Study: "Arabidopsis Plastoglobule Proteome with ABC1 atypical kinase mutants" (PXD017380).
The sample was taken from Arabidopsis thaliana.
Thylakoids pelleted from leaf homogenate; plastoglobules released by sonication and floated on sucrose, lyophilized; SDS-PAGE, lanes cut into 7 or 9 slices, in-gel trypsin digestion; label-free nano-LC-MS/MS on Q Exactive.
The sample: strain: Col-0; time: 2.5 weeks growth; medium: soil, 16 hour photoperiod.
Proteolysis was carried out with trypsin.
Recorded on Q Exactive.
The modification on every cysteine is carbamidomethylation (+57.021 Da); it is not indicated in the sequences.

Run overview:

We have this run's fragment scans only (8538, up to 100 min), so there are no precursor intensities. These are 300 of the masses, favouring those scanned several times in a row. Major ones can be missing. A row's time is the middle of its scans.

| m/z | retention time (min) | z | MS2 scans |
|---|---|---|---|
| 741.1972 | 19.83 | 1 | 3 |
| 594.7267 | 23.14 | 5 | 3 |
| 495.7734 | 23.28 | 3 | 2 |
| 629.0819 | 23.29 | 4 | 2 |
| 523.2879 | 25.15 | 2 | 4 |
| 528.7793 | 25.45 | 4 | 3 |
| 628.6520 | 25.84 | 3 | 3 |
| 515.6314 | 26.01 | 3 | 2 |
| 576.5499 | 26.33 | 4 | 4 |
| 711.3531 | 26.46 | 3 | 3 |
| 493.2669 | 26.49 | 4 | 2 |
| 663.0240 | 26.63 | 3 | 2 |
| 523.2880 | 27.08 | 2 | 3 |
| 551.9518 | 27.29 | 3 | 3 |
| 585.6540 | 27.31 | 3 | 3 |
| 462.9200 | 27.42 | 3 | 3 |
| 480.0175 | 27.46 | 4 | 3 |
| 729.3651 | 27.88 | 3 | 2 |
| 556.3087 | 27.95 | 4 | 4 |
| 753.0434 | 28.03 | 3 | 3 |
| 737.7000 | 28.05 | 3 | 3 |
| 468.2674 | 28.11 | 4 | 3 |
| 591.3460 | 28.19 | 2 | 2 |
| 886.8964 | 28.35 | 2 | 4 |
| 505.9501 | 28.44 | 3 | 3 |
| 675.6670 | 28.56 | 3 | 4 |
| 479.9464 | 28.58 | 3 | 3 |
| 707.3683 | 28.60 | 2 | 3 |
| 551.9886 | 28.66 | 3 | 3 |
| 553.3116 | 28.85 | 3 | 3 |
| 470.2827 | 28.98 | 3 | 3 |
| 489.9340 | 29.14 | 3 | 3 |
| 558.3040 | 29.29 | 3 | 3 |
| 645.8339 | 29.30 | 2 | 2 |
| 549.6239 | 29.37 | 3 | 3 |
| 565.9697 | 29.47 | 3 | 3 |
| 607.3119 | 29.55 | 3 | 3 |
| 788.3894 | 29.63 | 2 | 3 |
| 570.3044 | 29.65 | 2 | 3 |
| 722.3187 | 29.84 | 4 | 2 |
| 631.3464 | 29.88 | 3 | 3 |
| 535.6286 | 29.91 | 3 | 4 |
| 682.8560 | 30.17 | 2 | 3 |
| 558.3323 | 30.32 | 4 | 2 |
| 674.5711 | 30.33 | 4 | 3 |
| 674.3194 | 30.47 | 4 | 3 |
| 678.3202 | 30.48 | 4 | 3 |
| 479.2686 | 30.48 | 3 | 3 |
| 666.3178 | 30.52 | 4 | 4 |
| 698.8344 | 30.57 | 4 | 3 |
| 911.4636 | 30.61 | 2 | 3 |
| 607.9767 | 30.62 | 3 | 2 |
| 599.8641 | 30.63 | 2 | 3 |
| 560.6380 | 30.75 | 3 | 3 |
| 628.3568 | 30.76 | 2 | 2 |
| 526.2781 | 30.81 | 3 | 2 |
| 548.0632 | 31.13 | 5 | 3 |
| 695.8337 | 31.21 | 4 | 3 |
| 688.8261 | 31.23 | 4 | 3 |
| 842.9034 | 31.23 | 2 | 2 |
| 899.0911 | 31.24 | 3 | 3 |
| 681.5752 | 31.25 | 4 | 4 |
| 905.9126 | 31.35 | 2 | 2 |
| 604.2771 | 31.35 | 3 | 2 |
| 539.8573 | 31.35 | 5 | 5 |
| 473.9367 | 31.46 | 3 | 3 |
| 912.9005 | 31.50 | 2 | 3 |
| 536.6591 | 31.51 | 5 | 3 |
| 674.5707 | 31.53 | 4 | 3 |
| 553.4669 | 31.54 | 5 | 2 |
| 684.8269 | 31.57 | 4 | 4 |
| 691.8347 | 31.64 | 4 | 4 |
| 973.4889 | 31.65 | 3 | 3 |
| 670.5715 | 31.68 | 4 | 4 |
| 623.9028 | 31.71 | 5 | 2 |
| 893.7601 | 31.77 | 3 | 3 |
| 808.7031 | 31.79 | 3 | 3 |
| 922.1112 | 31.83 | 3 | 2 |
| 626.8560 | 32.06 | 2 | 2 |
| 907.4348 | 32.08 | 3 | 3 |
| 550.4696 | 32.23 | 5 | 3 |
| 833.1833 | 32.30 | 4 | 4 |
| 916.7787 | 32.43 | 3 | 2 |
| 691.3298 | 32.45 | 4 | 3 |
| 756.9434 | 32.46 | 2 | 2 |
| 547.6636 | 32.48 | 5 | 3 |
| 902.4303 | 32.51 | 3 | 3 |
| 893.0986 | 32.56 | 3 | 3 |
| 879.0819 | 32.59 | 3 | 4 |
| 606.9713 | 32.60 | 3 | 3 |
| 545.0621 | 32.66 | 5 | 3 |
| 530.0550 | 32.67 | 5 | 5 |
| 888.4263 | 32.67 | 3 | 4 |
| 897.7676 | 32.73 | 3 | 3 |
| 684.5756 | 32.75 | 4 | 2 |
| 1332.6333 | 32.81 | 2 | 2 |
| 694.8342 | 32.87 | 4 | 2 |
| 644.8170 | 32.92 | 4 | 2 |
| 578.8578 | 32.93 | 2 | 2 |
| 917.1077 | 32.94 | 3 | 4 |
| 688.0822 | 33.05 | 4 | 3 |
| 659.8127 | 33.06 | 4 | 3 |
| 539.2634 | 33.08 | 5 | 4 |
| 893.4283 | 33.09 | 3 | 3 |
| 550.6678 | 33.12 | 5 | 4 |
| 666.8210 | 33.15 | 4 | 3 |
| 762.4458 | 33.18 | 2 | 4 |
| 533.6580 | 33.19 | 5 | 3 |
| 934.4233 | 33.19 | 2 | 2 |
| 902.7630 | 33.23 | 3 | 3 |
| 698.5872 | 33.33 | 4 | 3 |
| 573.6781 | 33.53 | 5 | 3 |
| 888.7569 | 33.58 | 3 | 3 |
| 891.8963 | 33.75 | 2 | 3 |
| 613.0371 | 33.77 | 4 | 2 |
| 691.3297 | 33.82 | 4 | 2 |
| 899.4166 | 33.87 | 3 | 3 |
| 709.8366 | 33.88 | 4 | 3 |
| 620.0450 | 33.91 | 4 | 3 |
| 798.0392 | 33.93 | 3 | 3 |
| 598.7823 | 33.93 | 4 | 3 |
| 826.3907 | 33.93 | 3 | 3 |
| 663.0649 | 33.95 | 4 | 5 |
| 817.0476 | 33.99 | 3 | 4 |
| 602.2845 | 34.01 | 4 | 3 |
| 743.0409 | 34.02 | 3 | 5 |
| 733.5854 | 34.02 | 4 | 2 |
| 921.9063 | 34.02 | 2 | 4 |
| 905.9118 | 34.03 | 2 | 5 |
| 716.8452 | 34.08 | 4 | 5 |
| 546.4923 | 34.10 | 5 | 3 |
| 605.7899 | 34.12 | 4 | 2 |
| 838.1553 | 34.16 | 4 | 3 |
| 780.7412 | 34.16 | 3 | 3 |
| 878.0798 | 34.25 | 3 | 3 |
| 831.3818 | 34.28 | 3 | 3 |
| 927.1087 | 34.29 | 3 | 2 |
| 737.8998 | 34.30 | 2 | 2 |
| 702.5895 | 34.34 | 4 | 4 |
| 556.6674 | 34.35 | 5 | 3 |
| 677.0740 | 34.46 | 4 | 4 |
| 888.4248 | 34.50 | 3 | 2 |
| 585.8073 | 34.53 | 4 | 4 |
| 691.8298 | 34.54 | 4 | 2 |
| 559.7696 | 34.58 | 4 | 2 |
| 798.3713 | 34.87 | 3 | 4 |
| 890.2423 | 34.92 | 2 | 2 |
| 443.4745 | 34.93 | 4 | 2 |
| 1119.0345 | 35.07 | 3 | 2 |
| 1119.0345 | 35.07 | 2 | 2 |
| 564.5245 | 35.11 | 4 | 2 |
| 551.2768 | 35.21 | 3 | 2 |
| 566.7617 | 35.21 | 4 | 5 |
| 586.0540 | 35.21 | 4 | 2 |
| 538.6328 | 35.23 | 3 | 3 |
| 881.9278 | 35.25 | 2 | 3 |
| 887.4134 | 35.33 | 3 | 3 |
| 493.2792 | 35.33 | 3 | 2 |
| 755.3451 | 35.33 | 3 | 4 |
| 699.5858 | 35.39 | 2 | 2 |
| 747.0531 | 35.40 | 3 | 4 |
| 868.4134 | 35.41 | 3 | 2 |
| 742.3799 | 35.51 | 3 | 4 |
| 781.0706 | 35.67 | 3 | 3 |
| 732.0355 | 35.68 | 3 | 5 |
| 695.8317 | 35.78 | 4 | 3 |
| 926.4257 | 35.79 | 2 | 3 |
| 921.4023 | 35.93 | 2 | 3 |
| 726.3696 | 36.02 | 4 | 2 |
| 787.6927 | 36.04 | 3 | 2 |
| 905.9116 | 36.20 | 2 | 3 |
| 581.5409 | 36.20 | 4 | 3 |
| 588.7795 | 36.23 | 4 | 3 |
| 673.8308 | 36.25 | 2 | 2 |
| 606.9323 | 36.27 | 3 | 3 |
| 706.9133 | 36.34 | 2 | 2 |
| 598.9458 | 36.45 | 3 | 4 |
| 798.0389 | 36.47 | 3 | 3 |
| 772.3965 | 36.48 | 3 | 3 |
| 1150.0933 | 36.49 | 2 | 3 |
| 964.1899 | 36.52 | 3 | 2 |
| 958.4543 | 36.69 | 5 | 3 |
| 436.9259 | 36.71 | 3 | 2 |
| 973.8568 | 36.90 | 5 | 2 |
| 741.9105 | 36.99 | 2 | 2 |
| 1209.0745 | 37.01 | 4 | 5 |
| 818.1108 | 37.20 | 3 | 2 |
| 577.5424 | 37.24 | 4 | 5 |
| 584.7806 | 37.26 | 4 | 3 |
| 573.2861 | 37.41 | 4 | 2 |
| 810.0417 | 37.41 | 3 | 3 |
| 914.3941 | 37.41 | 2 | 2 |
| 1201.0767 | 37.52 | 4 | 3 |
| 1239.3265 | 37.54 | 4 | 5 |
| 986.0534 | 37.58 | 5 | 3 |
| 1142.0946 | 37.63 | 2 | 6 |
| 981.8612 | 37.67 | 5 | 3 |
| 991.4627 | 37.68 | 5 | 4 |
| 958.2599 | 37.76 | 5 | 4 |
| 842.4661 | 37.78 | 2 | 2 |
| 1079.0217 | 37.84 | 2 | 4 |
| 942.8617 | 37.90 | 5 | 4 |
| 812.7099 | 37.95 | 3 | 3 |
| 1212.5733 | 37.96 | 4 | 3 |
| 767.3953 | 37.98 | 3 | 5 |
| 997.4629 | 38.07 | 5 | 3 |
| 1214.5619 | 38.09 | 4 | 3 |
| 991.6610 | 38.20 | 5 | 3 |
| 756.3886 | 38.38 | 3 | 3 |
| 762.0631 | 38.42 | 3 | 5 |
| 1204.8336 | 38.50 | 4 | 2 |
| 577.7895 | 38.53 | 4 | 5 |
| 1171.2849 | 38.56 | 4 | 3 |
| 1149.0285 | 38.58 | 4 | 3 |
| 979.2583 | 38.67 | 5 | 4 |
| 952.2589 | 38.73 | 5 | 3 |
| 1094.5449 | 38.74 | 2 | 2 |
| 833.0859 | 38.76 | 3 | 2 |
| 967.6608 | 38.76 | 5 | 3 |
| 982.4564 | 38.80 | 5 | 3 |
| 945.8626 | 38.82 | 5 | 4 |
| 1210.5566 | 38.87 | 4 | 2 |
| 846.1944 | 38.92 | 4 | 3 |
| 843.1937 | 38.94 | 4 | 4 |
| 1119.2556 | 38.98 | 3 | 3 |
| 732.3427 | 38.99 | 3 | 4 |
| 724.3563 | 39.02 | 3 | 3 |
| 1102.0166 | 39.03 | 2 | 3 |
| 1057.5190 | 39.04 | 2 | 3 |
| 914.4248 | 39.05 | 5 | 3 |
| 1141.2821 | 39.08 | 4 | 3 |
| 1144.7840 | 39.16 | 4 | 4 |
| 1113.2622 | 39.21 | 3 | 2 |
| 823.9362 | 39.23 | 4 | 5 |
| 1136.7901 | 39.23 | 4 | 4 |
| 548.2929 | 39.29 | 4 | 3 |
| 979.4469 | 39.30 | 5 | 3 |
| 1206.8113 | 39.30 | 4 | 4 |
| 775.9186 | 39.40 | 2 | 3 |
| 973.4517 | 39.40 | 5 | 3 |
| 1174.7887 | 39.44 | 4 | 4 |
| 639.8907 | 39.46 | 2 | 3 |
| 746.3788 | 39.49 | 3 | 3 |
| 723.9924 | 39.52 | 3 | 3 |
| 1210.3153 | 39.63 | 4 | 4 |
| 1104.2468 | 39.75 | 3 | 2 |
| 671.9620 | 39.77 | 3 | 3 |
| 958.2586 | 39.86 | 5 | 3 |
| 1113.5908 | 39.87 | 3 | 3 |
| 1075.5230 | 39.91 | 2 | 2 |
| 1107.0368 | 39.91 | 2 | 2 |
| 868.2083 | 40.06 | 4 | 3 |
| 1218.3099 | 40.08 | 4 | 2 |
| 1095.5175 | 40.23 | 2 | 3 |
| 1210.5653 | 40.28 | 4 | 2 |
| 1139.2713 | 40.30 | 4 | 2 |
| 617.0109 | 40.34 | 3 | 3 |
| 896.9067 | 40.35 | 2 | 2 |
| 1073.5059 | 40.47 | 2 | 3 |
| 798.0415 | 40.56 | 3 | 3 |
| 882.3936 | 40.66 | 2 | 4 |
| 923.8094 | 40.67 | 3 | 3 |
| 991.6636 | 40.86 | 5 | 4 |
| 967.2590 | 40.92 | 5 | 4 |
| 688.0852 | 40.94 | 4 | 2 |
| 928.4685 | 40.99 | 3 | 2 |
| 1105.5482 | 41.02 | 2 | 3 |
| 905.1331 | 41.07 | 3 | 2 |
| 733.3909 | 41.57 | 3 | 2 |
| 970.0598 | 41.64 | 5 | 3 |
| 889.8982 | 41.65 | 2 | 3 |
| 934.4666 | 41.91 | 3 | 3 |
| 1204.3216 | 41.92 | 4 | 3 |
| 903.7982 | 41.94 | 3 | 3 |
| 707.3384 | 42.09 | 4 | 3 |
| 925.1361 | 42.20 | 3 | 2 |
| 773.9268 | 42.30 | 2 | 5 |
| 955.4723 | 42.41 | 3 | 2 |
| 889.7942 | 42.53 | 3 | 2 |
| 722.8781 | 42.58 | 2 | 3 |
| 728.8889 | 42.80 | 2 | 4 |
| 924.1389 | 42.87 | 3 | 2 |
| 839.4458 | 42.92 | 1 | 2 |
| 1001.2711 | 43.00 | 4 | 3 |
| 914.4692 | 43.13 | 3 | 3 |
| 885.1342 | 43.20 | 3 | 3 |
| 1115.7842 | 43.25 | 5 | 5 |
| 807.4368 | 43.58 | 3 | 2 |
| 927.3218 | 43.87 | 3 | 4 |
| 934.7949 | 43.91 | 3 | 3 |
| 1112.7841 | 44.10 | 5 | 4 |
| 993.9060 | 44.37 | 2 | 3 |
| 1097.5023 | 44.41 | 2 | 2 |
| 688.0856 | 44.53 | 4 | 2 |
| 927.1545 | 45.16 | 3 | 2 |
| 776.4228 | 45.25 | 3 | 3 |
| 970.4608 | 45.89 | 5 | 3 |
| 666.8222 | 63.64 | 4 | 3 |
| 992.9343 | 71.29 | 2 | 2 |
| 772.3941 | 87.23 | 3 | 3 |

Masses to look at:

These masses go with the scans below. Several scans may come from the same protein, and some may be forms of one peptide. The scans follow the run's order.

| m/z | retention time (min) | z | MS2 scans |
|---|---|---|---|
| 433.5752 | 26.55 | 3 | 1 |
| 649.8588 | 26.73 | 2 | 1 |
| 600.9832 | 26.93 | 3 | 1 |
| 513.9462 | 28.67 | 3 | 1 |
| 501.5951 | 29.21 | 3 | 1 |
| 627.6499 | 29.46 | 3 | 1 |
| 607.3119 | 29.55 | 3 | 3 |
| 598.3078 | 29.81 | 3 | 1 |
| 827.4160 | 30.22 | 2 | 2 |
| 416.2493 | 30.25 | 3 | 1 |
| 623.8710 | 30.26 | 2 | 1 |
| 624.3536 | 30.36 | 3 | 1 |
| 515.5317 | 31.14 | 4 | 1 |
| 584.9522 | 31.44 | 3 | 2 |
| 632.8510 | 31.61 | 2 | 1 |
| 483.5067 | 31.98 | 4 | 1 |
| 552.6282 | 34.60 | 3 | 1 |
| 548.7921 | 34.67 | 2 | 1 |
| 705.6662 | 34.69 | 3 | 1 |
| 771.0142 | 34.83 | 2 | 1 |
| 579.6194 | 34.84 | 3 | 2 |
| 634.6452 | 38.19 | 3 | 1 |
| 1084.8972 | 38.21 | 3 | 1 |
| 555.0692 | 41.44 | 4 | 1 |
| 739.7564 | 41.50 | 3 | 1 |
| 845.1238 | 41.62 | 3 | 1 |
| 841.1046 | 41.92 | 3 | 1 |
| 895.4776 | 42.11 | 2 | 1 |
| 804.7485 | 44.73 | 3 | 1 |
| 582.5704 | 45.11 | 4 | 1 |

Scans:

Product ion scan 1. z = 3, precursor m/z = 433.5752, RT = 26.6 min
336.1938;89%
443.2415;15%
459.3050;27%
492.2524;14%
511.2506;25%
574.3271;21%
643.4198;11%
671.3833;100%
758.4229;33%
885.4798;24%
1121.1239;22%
Annotation: y4 = 459.31; y5 = 574.33; y6 = 671.38; y6 2+ = 336.19; y8 = 885.48; y8 2+ = 443.24; b5-H2O = 511.25
Shortlist:
- QVSVDVPDVKGR - probable

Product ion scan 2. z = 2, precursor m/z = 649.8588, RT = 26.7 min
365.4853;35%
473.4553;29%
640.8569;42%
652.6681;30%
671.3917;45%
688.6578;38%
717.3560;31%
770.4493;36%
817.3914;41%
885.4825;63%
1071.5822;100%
Annotation: y6 = 671.39; y7 = 770.45; y8 = 885.48; y10 = 1071.58; precursor-H2O 2+ = 640.86
Shortlist:
- QVSVDVPDVKGR - probable

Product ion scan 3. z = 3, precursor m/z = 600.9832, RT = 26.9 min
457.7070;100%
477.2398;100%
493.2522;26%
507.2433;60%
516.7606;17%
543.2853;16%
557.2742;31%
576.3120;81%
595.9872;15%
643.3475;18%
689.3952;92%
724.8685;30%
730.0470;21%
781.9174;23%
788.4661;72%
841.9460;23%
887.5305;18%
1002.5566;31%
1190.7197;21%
Annotation: y5 = 477.24; y6 = 576.31; y7 = 689.40; y8 = 788.47; y9 = 887.53; y10 = 1002.56; b8 2+ = 457.71; b9 2+ = 507.24
Shortlist:
- MDKSTVHDVVLVGGSTR - probable

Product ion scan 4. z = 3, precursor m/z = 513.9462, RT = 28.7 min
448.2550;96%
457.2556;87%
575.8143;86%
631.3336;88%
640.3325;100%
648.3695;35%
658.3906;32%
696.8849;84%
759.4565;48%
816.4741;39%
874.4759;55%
Annotation: y6 = 759.46; y7 = 874.48; y9 2+ = 575.81; y11 2+ = 696.88; b10 2+ = 640.33; b10-H2O 2+ = 631.33
Shortlist:
- FLEYLDKDRVNK - probable

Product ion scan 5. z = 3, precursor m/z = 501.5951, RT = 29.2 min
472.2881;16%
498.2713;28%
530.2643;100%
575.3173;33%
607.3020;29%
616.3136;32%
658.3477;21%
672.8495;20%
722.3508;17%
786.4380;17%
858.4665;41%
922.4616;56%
Annotation: y5 = 575.32; y6 = 722.35; y8 = 922.46; y9 2+ = 530.26; y11 2+ = 616.31; y12 2+ = 672.85; y6-CH4SO = 658.35; y8-CH4SO = 858.47; y11-H2O 2+ = 607.30
Shortlist:
- GTITAHSLM[Oxidation]SLEAR - probable

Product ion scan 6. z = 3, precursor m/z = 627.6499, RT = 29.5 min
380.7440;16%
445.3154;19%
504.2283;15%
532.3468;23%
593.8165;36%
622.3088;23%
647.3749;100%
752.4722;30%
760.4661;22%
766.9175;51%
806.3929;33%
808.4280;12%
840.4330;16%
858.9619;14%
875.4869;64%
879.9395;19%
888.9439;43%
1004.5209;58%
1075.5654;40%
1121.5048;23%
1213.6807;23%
Annotation: y4 = 445.32; y5 = 532.35; y6 = 647.37; y7 = 760.47; y8 = 875.49; y9 = 1004.52; y10 = 1075.57; y14 2+ = 766.92; y15 2+ = 840.43; y15-CH4SO 2+ = 808.43
Shortlist:
- NSM[Oxidation]SEKLAEDIDSAVKK - secure

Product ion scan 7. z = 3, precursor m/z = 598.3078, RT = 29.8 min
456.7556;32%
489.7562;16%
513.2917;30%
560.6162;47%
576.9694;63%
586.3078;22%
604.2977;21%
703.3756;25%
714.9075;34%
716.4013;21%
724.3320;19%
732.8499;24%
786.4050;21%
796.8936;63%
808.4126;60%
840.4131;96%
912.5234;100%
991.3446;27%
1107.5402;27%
Annotation: y5 = 604.30; y6 = 703.38; y8 2+ = 489.76; y9 = 1107.54; y12 2+ = 732.85; y13 2+ = 796.89; y14 2+ = 840.41; y14 3+ = 560.62; y7-CH4SO = 786.41; y12-NH3 2+ = 724.33; y14-CH4SO 2+ = 808.41; b10-H2O 2+ = 586.31
Shortlist:
- LSKDEIEKM[Oxidation]VQEAEK - favoured
- LSKEDIEKM[Oxidation]VQEAEK - outside chance
The evidence is split between these peptides.

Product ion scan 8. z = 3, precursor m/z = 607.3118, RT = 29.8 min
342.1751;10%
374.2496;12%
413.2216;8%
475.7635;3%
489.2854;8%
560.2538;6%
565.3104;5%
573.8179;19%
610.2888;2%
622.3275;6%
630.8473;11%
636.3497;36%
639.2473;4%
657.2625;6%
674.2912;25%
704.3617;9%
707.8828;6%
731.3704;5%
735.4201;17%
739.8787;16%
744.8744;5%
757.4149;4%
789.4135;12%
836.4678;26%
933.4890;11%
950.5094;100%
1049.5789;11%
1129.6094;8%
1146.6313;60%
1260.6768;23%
Annotation: y3 = 374.25; y4 = 489.29; y5 = 636.35; y6 = 735.42; y7 = 836.47; y8 = 950.51; y8 2+ = 475.76; y9 = 1049.58; y10 = 1146.63; y10 2+ = 573.82; y11 = 1260.68; y11 2+ = 630.85; y12 2+ = 704.36; y13 2+ = 739.88; y14 2+ = 789.41; b3 = 342.18; b4 = 413.22; b5 = 560.25; b6 = 674.29; y8-NH3 = 933.49; y10-NH3 = 1129.61; y10-NH3 2+ = 565.31; y11-NH3 2+ = 622.33; y13-CH4SO 2+ = 707.88; y13-NH3 2+ = 731.37; y14-CH4SO 2+ = 757.41; b6-NH3 = 657.26
Shortlist:
- NQVAM[Oxidation]NPVNTVFDAKR - secure

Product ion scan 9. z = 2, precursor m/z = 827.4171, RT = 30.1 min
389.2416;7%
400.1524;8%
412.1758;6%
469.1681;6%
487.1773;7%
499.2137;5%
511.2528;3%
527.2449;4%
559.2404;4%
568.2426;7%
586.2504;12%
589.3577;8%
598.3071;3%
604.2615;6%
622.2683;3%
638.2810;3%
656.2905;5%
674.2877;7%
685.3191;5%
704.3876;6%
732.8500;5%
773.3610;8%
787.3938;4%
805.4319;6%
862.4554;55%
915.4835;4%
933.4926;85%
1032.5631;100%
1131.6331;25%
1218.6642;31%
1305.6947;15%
Annotation: no ion series assigned
Shortlist: no reliable match

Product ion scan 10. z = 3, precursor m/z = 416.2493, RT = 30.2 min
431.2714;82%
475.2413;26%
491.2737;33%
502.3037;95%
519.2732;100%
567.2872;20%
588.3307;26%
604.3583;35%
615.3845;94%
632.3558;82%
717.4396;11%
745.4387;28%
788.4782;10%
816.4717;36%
Annotation: y5 = 431.27; y6 = 502.30; y7 = 615.38; b4 = 519.27; b5 = 632.36; b6 = 745.44; b7 = 816.47; a4 = 491.27; a5 = 604.36; a6 = 717.44; a7 = 788.48
Shortlist:
- FRNTILALGGGK - probable

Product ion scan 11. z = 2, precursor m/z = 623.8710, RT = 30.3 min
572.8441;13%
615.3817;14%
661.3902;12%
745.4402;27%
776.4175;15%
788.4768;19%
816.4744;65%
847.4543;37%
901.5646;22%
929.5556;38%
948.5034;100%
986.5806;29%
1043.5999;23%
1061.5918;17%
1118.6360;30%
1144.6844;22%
The same neutral mass as scan 10, in a different charge state and at about the same time. The peaks in common include that scan's b6, b7 and y7.
Annotation: y7 = 615.38; b6 = 745.44; b7 = 816.47; b8 = 929.56; b9 = 986.58; b10 = 1043.60; a7 = 788.48; a8 = 901.56
Shortlist:
- FRNTILALGGGK - secure

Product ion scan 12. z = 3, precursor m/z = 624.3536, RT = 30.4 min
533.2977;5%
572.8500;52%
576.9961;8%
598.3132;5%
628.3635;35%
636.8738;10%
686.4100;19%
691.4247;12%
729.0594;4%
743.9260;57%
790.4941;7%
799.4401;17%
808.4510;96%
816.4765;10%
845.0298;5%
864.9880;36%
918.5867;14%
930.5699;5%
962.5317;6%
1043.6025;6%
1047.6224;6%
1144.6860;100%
Annotation: y5 = 691.42; y6 = 790.49; y7 = 918.59; y8 = 1047.62; y9 = 1144.69; y9 2+ = 572.85; y10 2+ = 636.87; y11 2+ = 686.41; y12 2+ = 743.93; y13 2+ = 808.45; y14 2+ = 864.99; y14 3+ = 577.00; y10-NH3 2+ = 628.36; y13-H2O 2+ = 799.44
Shortlist:
- AAIEDVQPEKVKFQLR - secure

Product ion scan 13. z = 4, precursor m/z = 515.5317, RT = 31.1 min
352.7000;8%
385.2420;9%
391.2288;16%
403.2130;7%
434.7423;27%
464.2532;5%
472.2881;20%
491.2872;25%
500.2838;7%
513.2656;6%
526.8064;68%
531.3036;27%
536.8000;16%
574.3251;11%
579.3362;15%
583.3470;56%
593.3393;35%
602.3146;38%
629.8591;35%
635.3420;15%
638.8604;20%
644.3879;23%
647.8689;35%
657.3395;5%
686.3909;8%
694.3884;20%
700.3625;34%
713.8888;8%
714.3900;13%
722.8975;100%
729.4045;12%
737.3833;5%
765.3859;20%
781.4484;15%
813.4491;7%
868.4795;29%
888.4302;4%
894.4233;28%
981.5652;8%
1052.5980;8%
Annotation: y3 = 403.21; y4 = 531.30; y5 = 644.39; y6 = 781.45; y6 2+ = 391.23; y7 = 868.48; y7 2+ = 434.74; y8 = 981.57; y8 2+ = 491.29; y9 = 1052.60; y9 2+ = 526.81; y10 2+ = 583.35; y11 2+ = 647.87; y12 2+ = 729.40; b6 = 602.31; b7 = 765.39; b8 = 894.42; y11-H2O 2+ = 638.86; b5-H2O = 513.27; a6 = 574.33; a7 = 737.38
Shortlist:
- KLSDSAYEIALSHIKNNR - secure
Probably mixed in: TIKEYPIAEDLPR, 3+, precursor 515.62. Ions: y4 = 500.28; b5 = 635.34; y6 = 700.36; y7 = 813.45

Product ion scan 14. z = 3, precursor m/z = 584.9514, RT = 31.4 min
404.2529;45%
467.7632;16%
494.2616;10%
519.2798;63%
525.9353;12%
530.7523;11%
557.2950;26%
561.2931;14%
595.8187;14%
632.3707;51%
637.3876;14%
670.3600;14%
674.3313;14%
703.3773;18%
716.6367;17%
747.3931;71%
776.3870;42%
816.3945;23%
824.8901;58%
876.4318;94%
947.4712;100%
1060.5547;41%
Relative to scan 6, the neutral mass is about 128.10 Da lighter. Shifted by that mass: scan 6's y5 to 404.25 (y4 here), y6 to 519.28 (y5 here), y7 to 632.37 (y6 here), y8 to 747.39 (y7 here), y9 to 876.43 (y8 here).
Annotation: y4 = 404.25; y5 = 519.28; y6 = 632.37; y7 = 747.39; y8 = 876.43; y9 = 947.47; y10 = 1060.55; y14 2+ = 776.39
Shortlist:
- NSM[Oxidation]SEKLAEDIDSAVK - secure

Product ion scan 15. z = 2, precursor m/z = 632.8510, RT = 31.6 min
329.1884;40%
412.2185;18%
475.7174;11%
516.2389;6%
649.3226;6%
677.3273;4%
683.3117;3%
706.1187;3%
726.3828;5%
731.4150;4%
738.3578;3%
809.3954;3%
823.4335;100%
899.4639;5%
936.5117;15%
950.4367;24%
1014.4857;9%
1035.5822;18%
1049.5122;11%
Annotation: y4 = 516.24; y6 = 726.38; y7 = 823.43; y7 2+ = 412.22; y8 = 936.51; y9 = 1035.58; b3 = 329.19; internal-PPLPED = 649.32
Shortlist:
- TQVIPPLPEDR - secure

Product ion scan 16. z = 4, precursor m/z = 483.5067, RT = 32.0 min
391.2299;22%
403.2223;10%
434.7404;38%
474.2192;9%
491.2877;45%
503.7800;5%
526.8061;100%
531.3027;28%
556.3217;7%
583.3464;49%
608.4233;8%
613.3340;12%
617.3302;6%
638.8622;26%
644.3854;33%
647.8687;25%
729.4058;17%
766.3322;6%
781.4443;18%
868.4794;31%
Relative to scan 13, this peptide measures about 128.10 Da lighter. Recurring here: scan 13's y6 2+, y7, y7 2+, y8 2+, y9 2+, y10 2+, y11 2+ and y12 2+. Shifted by that mass: scan 13's b6 to 474.22 (b5 here), b8 to 766.33 (b7 here).
Annotation: y4 = 531.30; y5 = 644.39; y6 = 781.44; y6 2+ = 391.23; y7 = 868.48; y7 2+ = 434.74; y8 2+ = 491.29; y9 2+ = 526.81; y10 2+ = 583.35; y11 2+ = 647.87; y12 2+ = 729.41; b5 = 474.22; b7 = 766.33; y11-H2O 2+ = 638.86
Shortlist:
- LSDSAYEIALSHIKNNR - secure

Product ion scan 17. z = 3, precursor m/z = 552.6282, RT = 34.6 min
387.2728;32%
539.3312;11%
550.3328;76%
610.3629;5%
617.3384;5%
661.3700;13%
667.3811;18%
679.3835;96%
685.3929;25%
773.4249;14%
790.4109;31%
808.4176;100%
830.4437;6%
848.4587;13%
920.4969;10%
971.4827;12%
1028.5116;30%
Annotation: y3 = 387.27; y4 = 550.33; y5 = 679.38; y6 = 808.42; y7 = 971.48; y8 = 1028.51; b7 = 685.39; b8 = 848.46; y5-H2O = 661.37; y6-H2O = 790.41; b5-H2O = 539.33; b6-H2O = 610.36; b7-H2O = 667.38; b8-H2O = 830.44
Shortlist:
- EKVSLAGYEEYIVR - probable

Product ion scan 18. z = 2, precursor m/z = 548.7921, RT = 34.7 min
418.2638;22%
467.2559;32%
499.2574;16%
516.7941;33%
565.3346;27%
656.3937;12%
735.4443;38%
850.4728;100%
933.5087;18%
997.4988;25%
Annotation: y4 = 418.26; y5 = 565.33; y7 = 735.44; y8 = 850.47; y9 = 997.50; y9 2+ = 499.26; y9-CH4SO = 933.51; y9-CH4SO 2+ = 467.26; precursor-CH4SO 2+ = 516.79
Shortlist:
- VM[Oxidation]DGLFSLAK - secure

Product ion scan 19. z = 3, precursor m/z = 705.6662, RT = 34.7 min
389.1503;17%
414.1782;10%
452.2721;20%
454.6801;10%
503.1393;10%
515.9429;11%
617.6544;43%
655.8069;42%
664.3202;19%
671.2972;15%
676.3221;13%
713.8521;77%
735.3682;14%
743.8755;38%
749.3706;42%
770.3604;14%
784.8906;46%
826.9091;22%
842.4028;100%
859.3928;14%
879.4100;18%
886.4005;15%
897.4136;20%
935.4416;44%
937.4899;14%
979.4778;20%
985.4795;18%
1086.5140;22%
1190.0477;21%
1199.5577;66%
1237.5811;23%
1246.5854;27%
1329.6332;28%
Annotation: y10 = 1199.56; y11 2+ = 664.32; y12 2+ = 713.85; y13 2+ = 749.37; y14 2+ = 784.89; y15 2+ = 842.40; y16 2+ = 935.44; y11-NH3 2+ = 655.81; b4-H2O = 414.18; internal-SWD = 389.15
Shortlist:
- SASWDAAVQDM[Oxidation]EDLKSFAK - probable

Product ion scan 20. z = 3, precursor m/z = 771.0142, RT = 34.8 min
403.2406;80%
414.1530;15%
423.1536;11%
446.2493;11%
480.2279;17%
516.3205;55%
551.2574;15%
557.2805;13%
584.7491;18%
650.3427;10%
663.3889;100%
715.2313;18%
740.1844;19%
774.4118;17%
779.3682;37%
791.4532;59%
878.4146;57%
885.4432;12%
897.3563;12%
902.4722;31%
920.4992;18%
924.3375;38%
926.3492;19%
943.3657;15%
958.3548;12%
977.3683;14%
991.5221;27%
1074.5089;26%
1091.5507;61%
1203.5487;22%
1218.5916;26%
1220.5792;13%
Annotation: no ion series assigned
Shortlist: unassigned

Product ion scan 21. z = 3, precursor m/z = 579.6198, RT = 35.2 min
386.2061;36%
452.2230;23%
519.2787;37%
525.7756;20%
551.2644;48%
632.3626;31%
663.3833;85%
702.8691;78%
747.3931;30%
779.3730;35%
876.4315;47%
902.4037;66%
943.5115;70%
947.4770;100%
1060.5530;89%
Compared with scan 14, this peptide measures about 15.99 Da lighter. The peaks in common include scan 14's y5, y6, y7, y8, y9 and y10.
Annotation: y5 = 519.28; y6 = 632.36; y7 = 747.39; y8 = 876.43; y9 = 947.48; y10 = 1060.55; y13 2+ = 702.87
Shortlist:
- NSMSEKLAEDIDSAVK - probable

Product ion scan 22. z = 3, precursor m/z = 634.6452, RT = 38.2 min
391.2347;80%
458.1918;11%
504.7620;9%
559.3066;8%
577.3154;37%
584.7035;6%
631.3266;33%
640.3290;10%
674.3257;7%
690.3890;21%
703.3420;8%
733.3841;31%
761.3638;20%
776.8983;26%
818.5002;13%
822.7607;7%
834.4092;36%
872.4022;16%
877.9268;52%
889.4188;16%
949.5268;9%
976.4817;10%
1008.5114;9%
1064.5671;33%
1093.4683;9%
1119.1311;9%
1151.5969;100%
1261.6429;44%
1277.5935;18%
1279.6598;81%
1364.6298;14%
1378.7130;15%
Annotation: y3 = 391.23; y4 = 577.32; y5 = 690.39; y6 = 818.50; y7 = 949.53; y8 = 1064.57; y9 = 1151.60; y10 = 1279.66; y10 2+ = 640.33; y11 = 1378.71; y12 2+ = 733.38; y13 2+ = 776.90; y14 2+ = 834.41; y15 2+ = 877.93; y4-H2O = 559.31; y10-H2O = 1261.64; y10-H2O 2+ = 631.33
Shortlist:
- FSDSSVQSDMKLWPFK - secure

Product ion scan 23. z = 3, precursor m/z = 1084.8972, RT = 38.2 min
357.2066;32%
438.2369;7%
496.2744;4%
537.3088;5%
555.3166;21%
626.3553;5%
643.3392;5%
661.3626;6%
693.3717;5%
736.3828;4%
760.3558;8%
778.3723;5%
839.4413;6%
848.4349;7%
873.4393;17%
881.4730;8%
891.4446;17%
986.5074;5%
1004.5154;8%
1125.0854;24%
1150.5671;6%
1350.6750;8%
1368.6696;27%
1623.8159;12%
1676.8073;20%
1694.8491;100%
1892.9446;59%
Annotation: y4 = 357.21; y6 = 555.32; y7 = 626.36; y10 = 881.47; y23 2+ = 1125.09; b6 = 661.36; b8 = 891.44; b9 = 1004.52; y6-H2O = 537.31; b5-H2O = 496.27; b6-H2O = 643.34; b8-H2O = 873.44; b9-H2O = 986.51; internal-PTPAA = 438.24; internal-PPENRV = 693.37
Shortlist:
- AILSEFTEIPPENRVPSSTTTTPASAPTPAAV - uncertain

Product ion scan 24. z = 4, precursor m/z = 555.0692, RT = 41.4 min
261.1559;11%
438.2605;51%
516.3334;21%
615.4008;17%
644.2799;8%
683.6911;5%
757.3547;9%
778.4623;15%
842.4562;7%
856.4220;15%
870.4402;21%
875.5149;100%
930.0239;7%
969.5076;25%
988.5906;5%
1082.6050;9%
Annotation: y4 = 516.33; y5 = 615.40; y6 = 778.46; y7 = 875.51; y7 2+ = 438.26; y8 = 988.59; b2 = 261.16; b7-H2O = 870.44; b14-H2O 2+ = 842.46
Shortlist:
- LFVLDYHDLLLPYVNKVR - probable

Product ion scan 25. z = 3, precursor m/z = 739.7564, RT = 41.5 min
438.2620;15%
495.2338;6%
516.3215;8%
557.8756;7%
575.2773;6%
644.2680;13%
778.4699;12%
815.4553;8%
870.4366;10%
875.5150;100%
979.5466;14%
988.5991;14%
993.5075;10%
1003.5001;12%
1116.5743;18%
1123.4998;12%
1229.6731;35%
The same neutral mass as scan 24, in a different charge state and at about the same time. Recurring here: scan 24's y4, y6, y7, y7 2+ and y8.
Annotation: y4 = 516.32; y6 = 778.47; y7 = 875.52; y7 2+ = 438.26; y8 = 988.60; y13 2+ = 815.46; b8 = 1003.50; b9 = 1116.57; b10 = 1229.67; b7-H2O = 870.44
Shortlist:
- LFVLDYHDLLLPYVNKVR - probable

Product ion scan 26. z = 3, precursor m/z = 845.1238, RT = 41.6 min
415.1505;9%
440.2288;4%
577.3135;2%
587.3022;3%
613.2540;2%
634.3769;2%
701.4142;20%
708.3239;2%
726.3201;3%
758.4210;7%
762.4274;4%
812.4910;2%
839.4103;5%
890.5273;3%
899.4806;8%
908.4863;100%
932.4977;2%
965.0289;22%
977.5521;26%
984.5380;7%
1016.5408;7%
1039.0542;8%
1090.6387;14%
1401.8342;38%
Annotation: y5 = 634.38; y6 = 762.43; y7 = 890.53; y8 = 977.55; y9 = 1090.64; y12 = 1401.83; y12 2+ = 701.41; y16 2+ = 908.49; y17 2+ = 965.03; y16-H2O 2+ = 899.48; b4-H2O = 440.23; b5-H2O = 587.30; internal-PSDD = 415.15
Shortlist:
- GLTWFIPSDDPTLISKQQLFAR - probable

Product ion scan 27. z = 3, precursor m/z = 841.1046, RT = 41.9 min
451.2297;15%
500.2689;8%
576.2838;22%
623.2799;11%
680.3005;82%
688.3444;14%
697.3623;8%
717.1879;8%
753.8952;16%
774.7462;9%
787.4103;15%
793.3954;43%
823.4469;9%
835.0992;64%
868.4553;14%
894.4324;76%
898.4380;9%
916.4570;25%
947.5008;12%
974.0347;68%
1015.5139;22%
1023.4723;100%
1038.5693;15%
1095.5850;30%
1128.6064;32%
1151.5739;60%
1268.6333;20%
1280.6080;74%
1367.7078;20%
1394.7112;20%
Annotation: y3 = 451.23; y5 = 623.28; y6 = 680.30; y7 = 793.40; y8 = 894.43; y9 = 1023.47; y10 = 1151.57; y10 2+ = 576.28; y11 = 1280.61; y12 2+ = 697.36; y13 2+ = 753.90; y17 2+ = 974.03; y19 2+ = 1095.59; b6 = 688.34; b7 = 787.41; b8 = 916.46; b9 = 1015.51; b10 = 1128.61; b8-H2O = 898.44; precursor-H2O 3+ = 835.10; internal-LEKE = 500.27
Shortlist:
- EAMDKLVEVLLEKETIGGDEFR - secure

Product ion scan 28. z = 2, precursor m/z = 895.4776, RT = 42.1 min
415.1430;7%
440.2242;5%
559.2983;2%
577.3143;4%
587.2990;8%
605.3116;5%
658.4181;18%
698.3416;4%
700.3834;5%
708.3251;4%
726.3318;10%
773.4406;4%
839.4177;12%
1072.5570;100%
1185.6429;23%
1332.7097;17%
Annotation: y6 = 658.42; y7 = 773.44; y10 = 1072.56; y11 = 1185.64; y12 = 1332.71; b5 = 605.31; b5-H2O = 587.30; b6-H2O = 700.38; a5 = 577.31
Shortlist:
- GLTWFIPSDDPTLISK - probable

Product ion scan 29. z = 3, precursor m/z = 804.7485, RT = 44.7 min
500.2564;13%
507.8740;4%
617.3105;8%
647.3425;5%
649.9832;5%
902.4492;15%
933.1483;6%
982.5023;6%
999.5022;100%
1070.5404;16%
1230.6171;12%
Annotation: y7 = 902.45; y8 = 999.50; y8 2+ = 500.26; y9 = 1070.54; b6 = 647.34
Shortlist:
- TLFGIDIEPADGLAPVWNNDVR - uncertain

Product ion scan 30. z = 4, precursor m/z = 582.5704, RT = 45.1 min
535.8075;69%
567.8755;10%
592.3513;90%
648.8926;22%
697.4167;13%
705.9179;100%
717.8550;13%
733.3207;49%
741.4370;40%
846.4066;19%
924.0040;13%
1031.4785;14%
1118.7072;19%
Annotation: y10 2+ = 535.81; y11 2+ = 592.35; y12 2+ = 648.89; y13 2+ = 705.92; y14 2+ = 741.44; b8 = 733.32; b9 = 846.41; b11 = 1031.48
Shortlist:
- TPGFSGADLANLLNEAAILAGRR - probable

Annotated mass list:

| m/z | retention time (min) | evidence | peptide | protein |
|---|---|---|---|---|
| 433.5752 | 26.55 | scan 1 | QVSVDVPDVKGR | FTSH2 (or a close relative) |
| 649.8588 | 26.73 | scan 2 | QVSVDVPDVKGR | FTSH2 (or a close relative) |
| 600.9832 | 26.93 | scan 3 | MDKSTVHDVVLVGGSTR | HSP70-1 |
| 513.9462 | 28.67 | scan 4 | FLEYLDKDRVNK | FTSH2 |
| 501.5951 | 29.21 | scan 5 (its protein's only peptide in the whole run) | GTITAHSLM[Oxidation]SLEAR | Elongation factor family protein (F4IPW5) (rests on one peptide) |
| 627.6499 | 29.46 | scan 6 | NSM[Oxidation]SEKLAEDIDSAVKK | FTSH2 |
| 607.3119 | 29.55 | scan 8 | NQVAM[Oxidation]NPVNTVFDAKR | HSP70-1 (or a close relative) |
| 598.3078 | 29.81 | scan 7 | LSKDEIEKM[Oxidation]VQEAEK (uncertain) | - |
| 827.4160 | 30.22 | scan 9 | unassigned | - |
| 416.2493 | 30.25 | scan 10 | FRNTILALGGGK | OOP (or a close relative) |
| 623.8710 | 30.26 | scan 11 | FRNTILALGGGK | OOP (or a close relative) |
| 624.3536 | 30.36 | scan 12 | AAIEDVQPEKVKFQLR | OOP |
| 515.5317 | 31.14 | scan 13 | KLSDSAYEIALSHIKNNR | FTSH2 |
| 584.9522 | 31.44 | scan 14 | NSM[Oxidation]SEKLAEDIDSAVK | FTSH2 |
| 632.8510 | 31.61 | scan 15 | TQVIPPLPEDR | OOP (or a close relative) |
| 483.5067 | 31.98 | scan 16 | LSDSAYEIALSHIKNNR | FTSH2 |
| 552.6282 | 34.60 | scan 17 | EKVSLAGYEEYIVR | At3g58610 |
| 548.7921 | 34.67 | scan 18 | VM[Oxidation]DGLFSLAK | OOP |
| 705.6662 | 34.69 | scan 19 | SASWDAAVQDM[Oxidation]EDLKSFAK | OOP |
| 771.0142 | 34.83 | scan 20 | unassigned | - |
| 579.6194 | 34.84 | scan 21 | NSMSEKLAEDIDSAVK | FTSH2 |
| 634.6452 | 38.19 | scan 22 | FSDSSVQSDMKLWPFK | HSP70-1 |
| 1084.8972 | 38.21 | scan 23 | AILSEFTEIPPENRVPSSTTTTPASAPTPAAV (uncertain) | FTSH2, if the peptide is right |
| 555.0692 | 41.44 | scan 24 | LFVLDYHDLLLPYVNKVR | LOX2 |
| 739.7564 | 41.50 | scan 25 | LFVLDYHDLLLPYVNKVR | LOX2 |
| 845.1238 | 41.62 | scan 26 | GLTWFIPSDDPTLISKQQLFAR | FTSH2 (or a close relative) |
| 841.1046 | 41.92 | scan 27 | EAMDKLVEVLLEKETIGGDEFR | FTSH2 |
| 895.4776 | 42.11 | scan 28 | GLTWFIPSDDPTLISK | FTSH2 (or a close relative) |
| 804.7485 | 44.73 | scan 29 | TLFGIDIEPADGLAPVWNNDVR (uncertain) | OOP, if the peptide is right |
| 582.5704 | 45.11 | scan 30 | TPGFSGADLANLLNEAAILAGRR | FTSH2 (or a close relative) |

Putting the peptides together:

- Scans 1, 2, 4, 6, 13, 14, 16, 21, 26, 27, 28 and 30: 10 peptides of ATP-dependent zinc metalloprotease FTSH 2, chloroplastic (FTSH2, O80860). These scans cover residues 97-108, 391-402, 428-450, 518-539 and 608-663 of its 695 residues. 4 of the peptides could also come from a close relative. Scan 23 may belong here too.
- Scans 3, 8 and 22: 3 peptides of Heat shock 70 kDa protein 1 (HSP70-1, P22953). These scans cover residues 60-75, 81-96 and 332-348 of its 651 residues. 1 of the peptides could also come from a close relative.
- Scans 10, 11, 12, 15, 18 and 19: 5 peptides of Organellar oligopeptidase A, chloroplastic/mitochondrial (OOP, Q94AM1). These scans cover residues 178-193, 398-416, 459-468, 686-696 and 748-759 of its 791 residues. 2 of the peptides could also come from a close relative. Scan 29 may belong here too.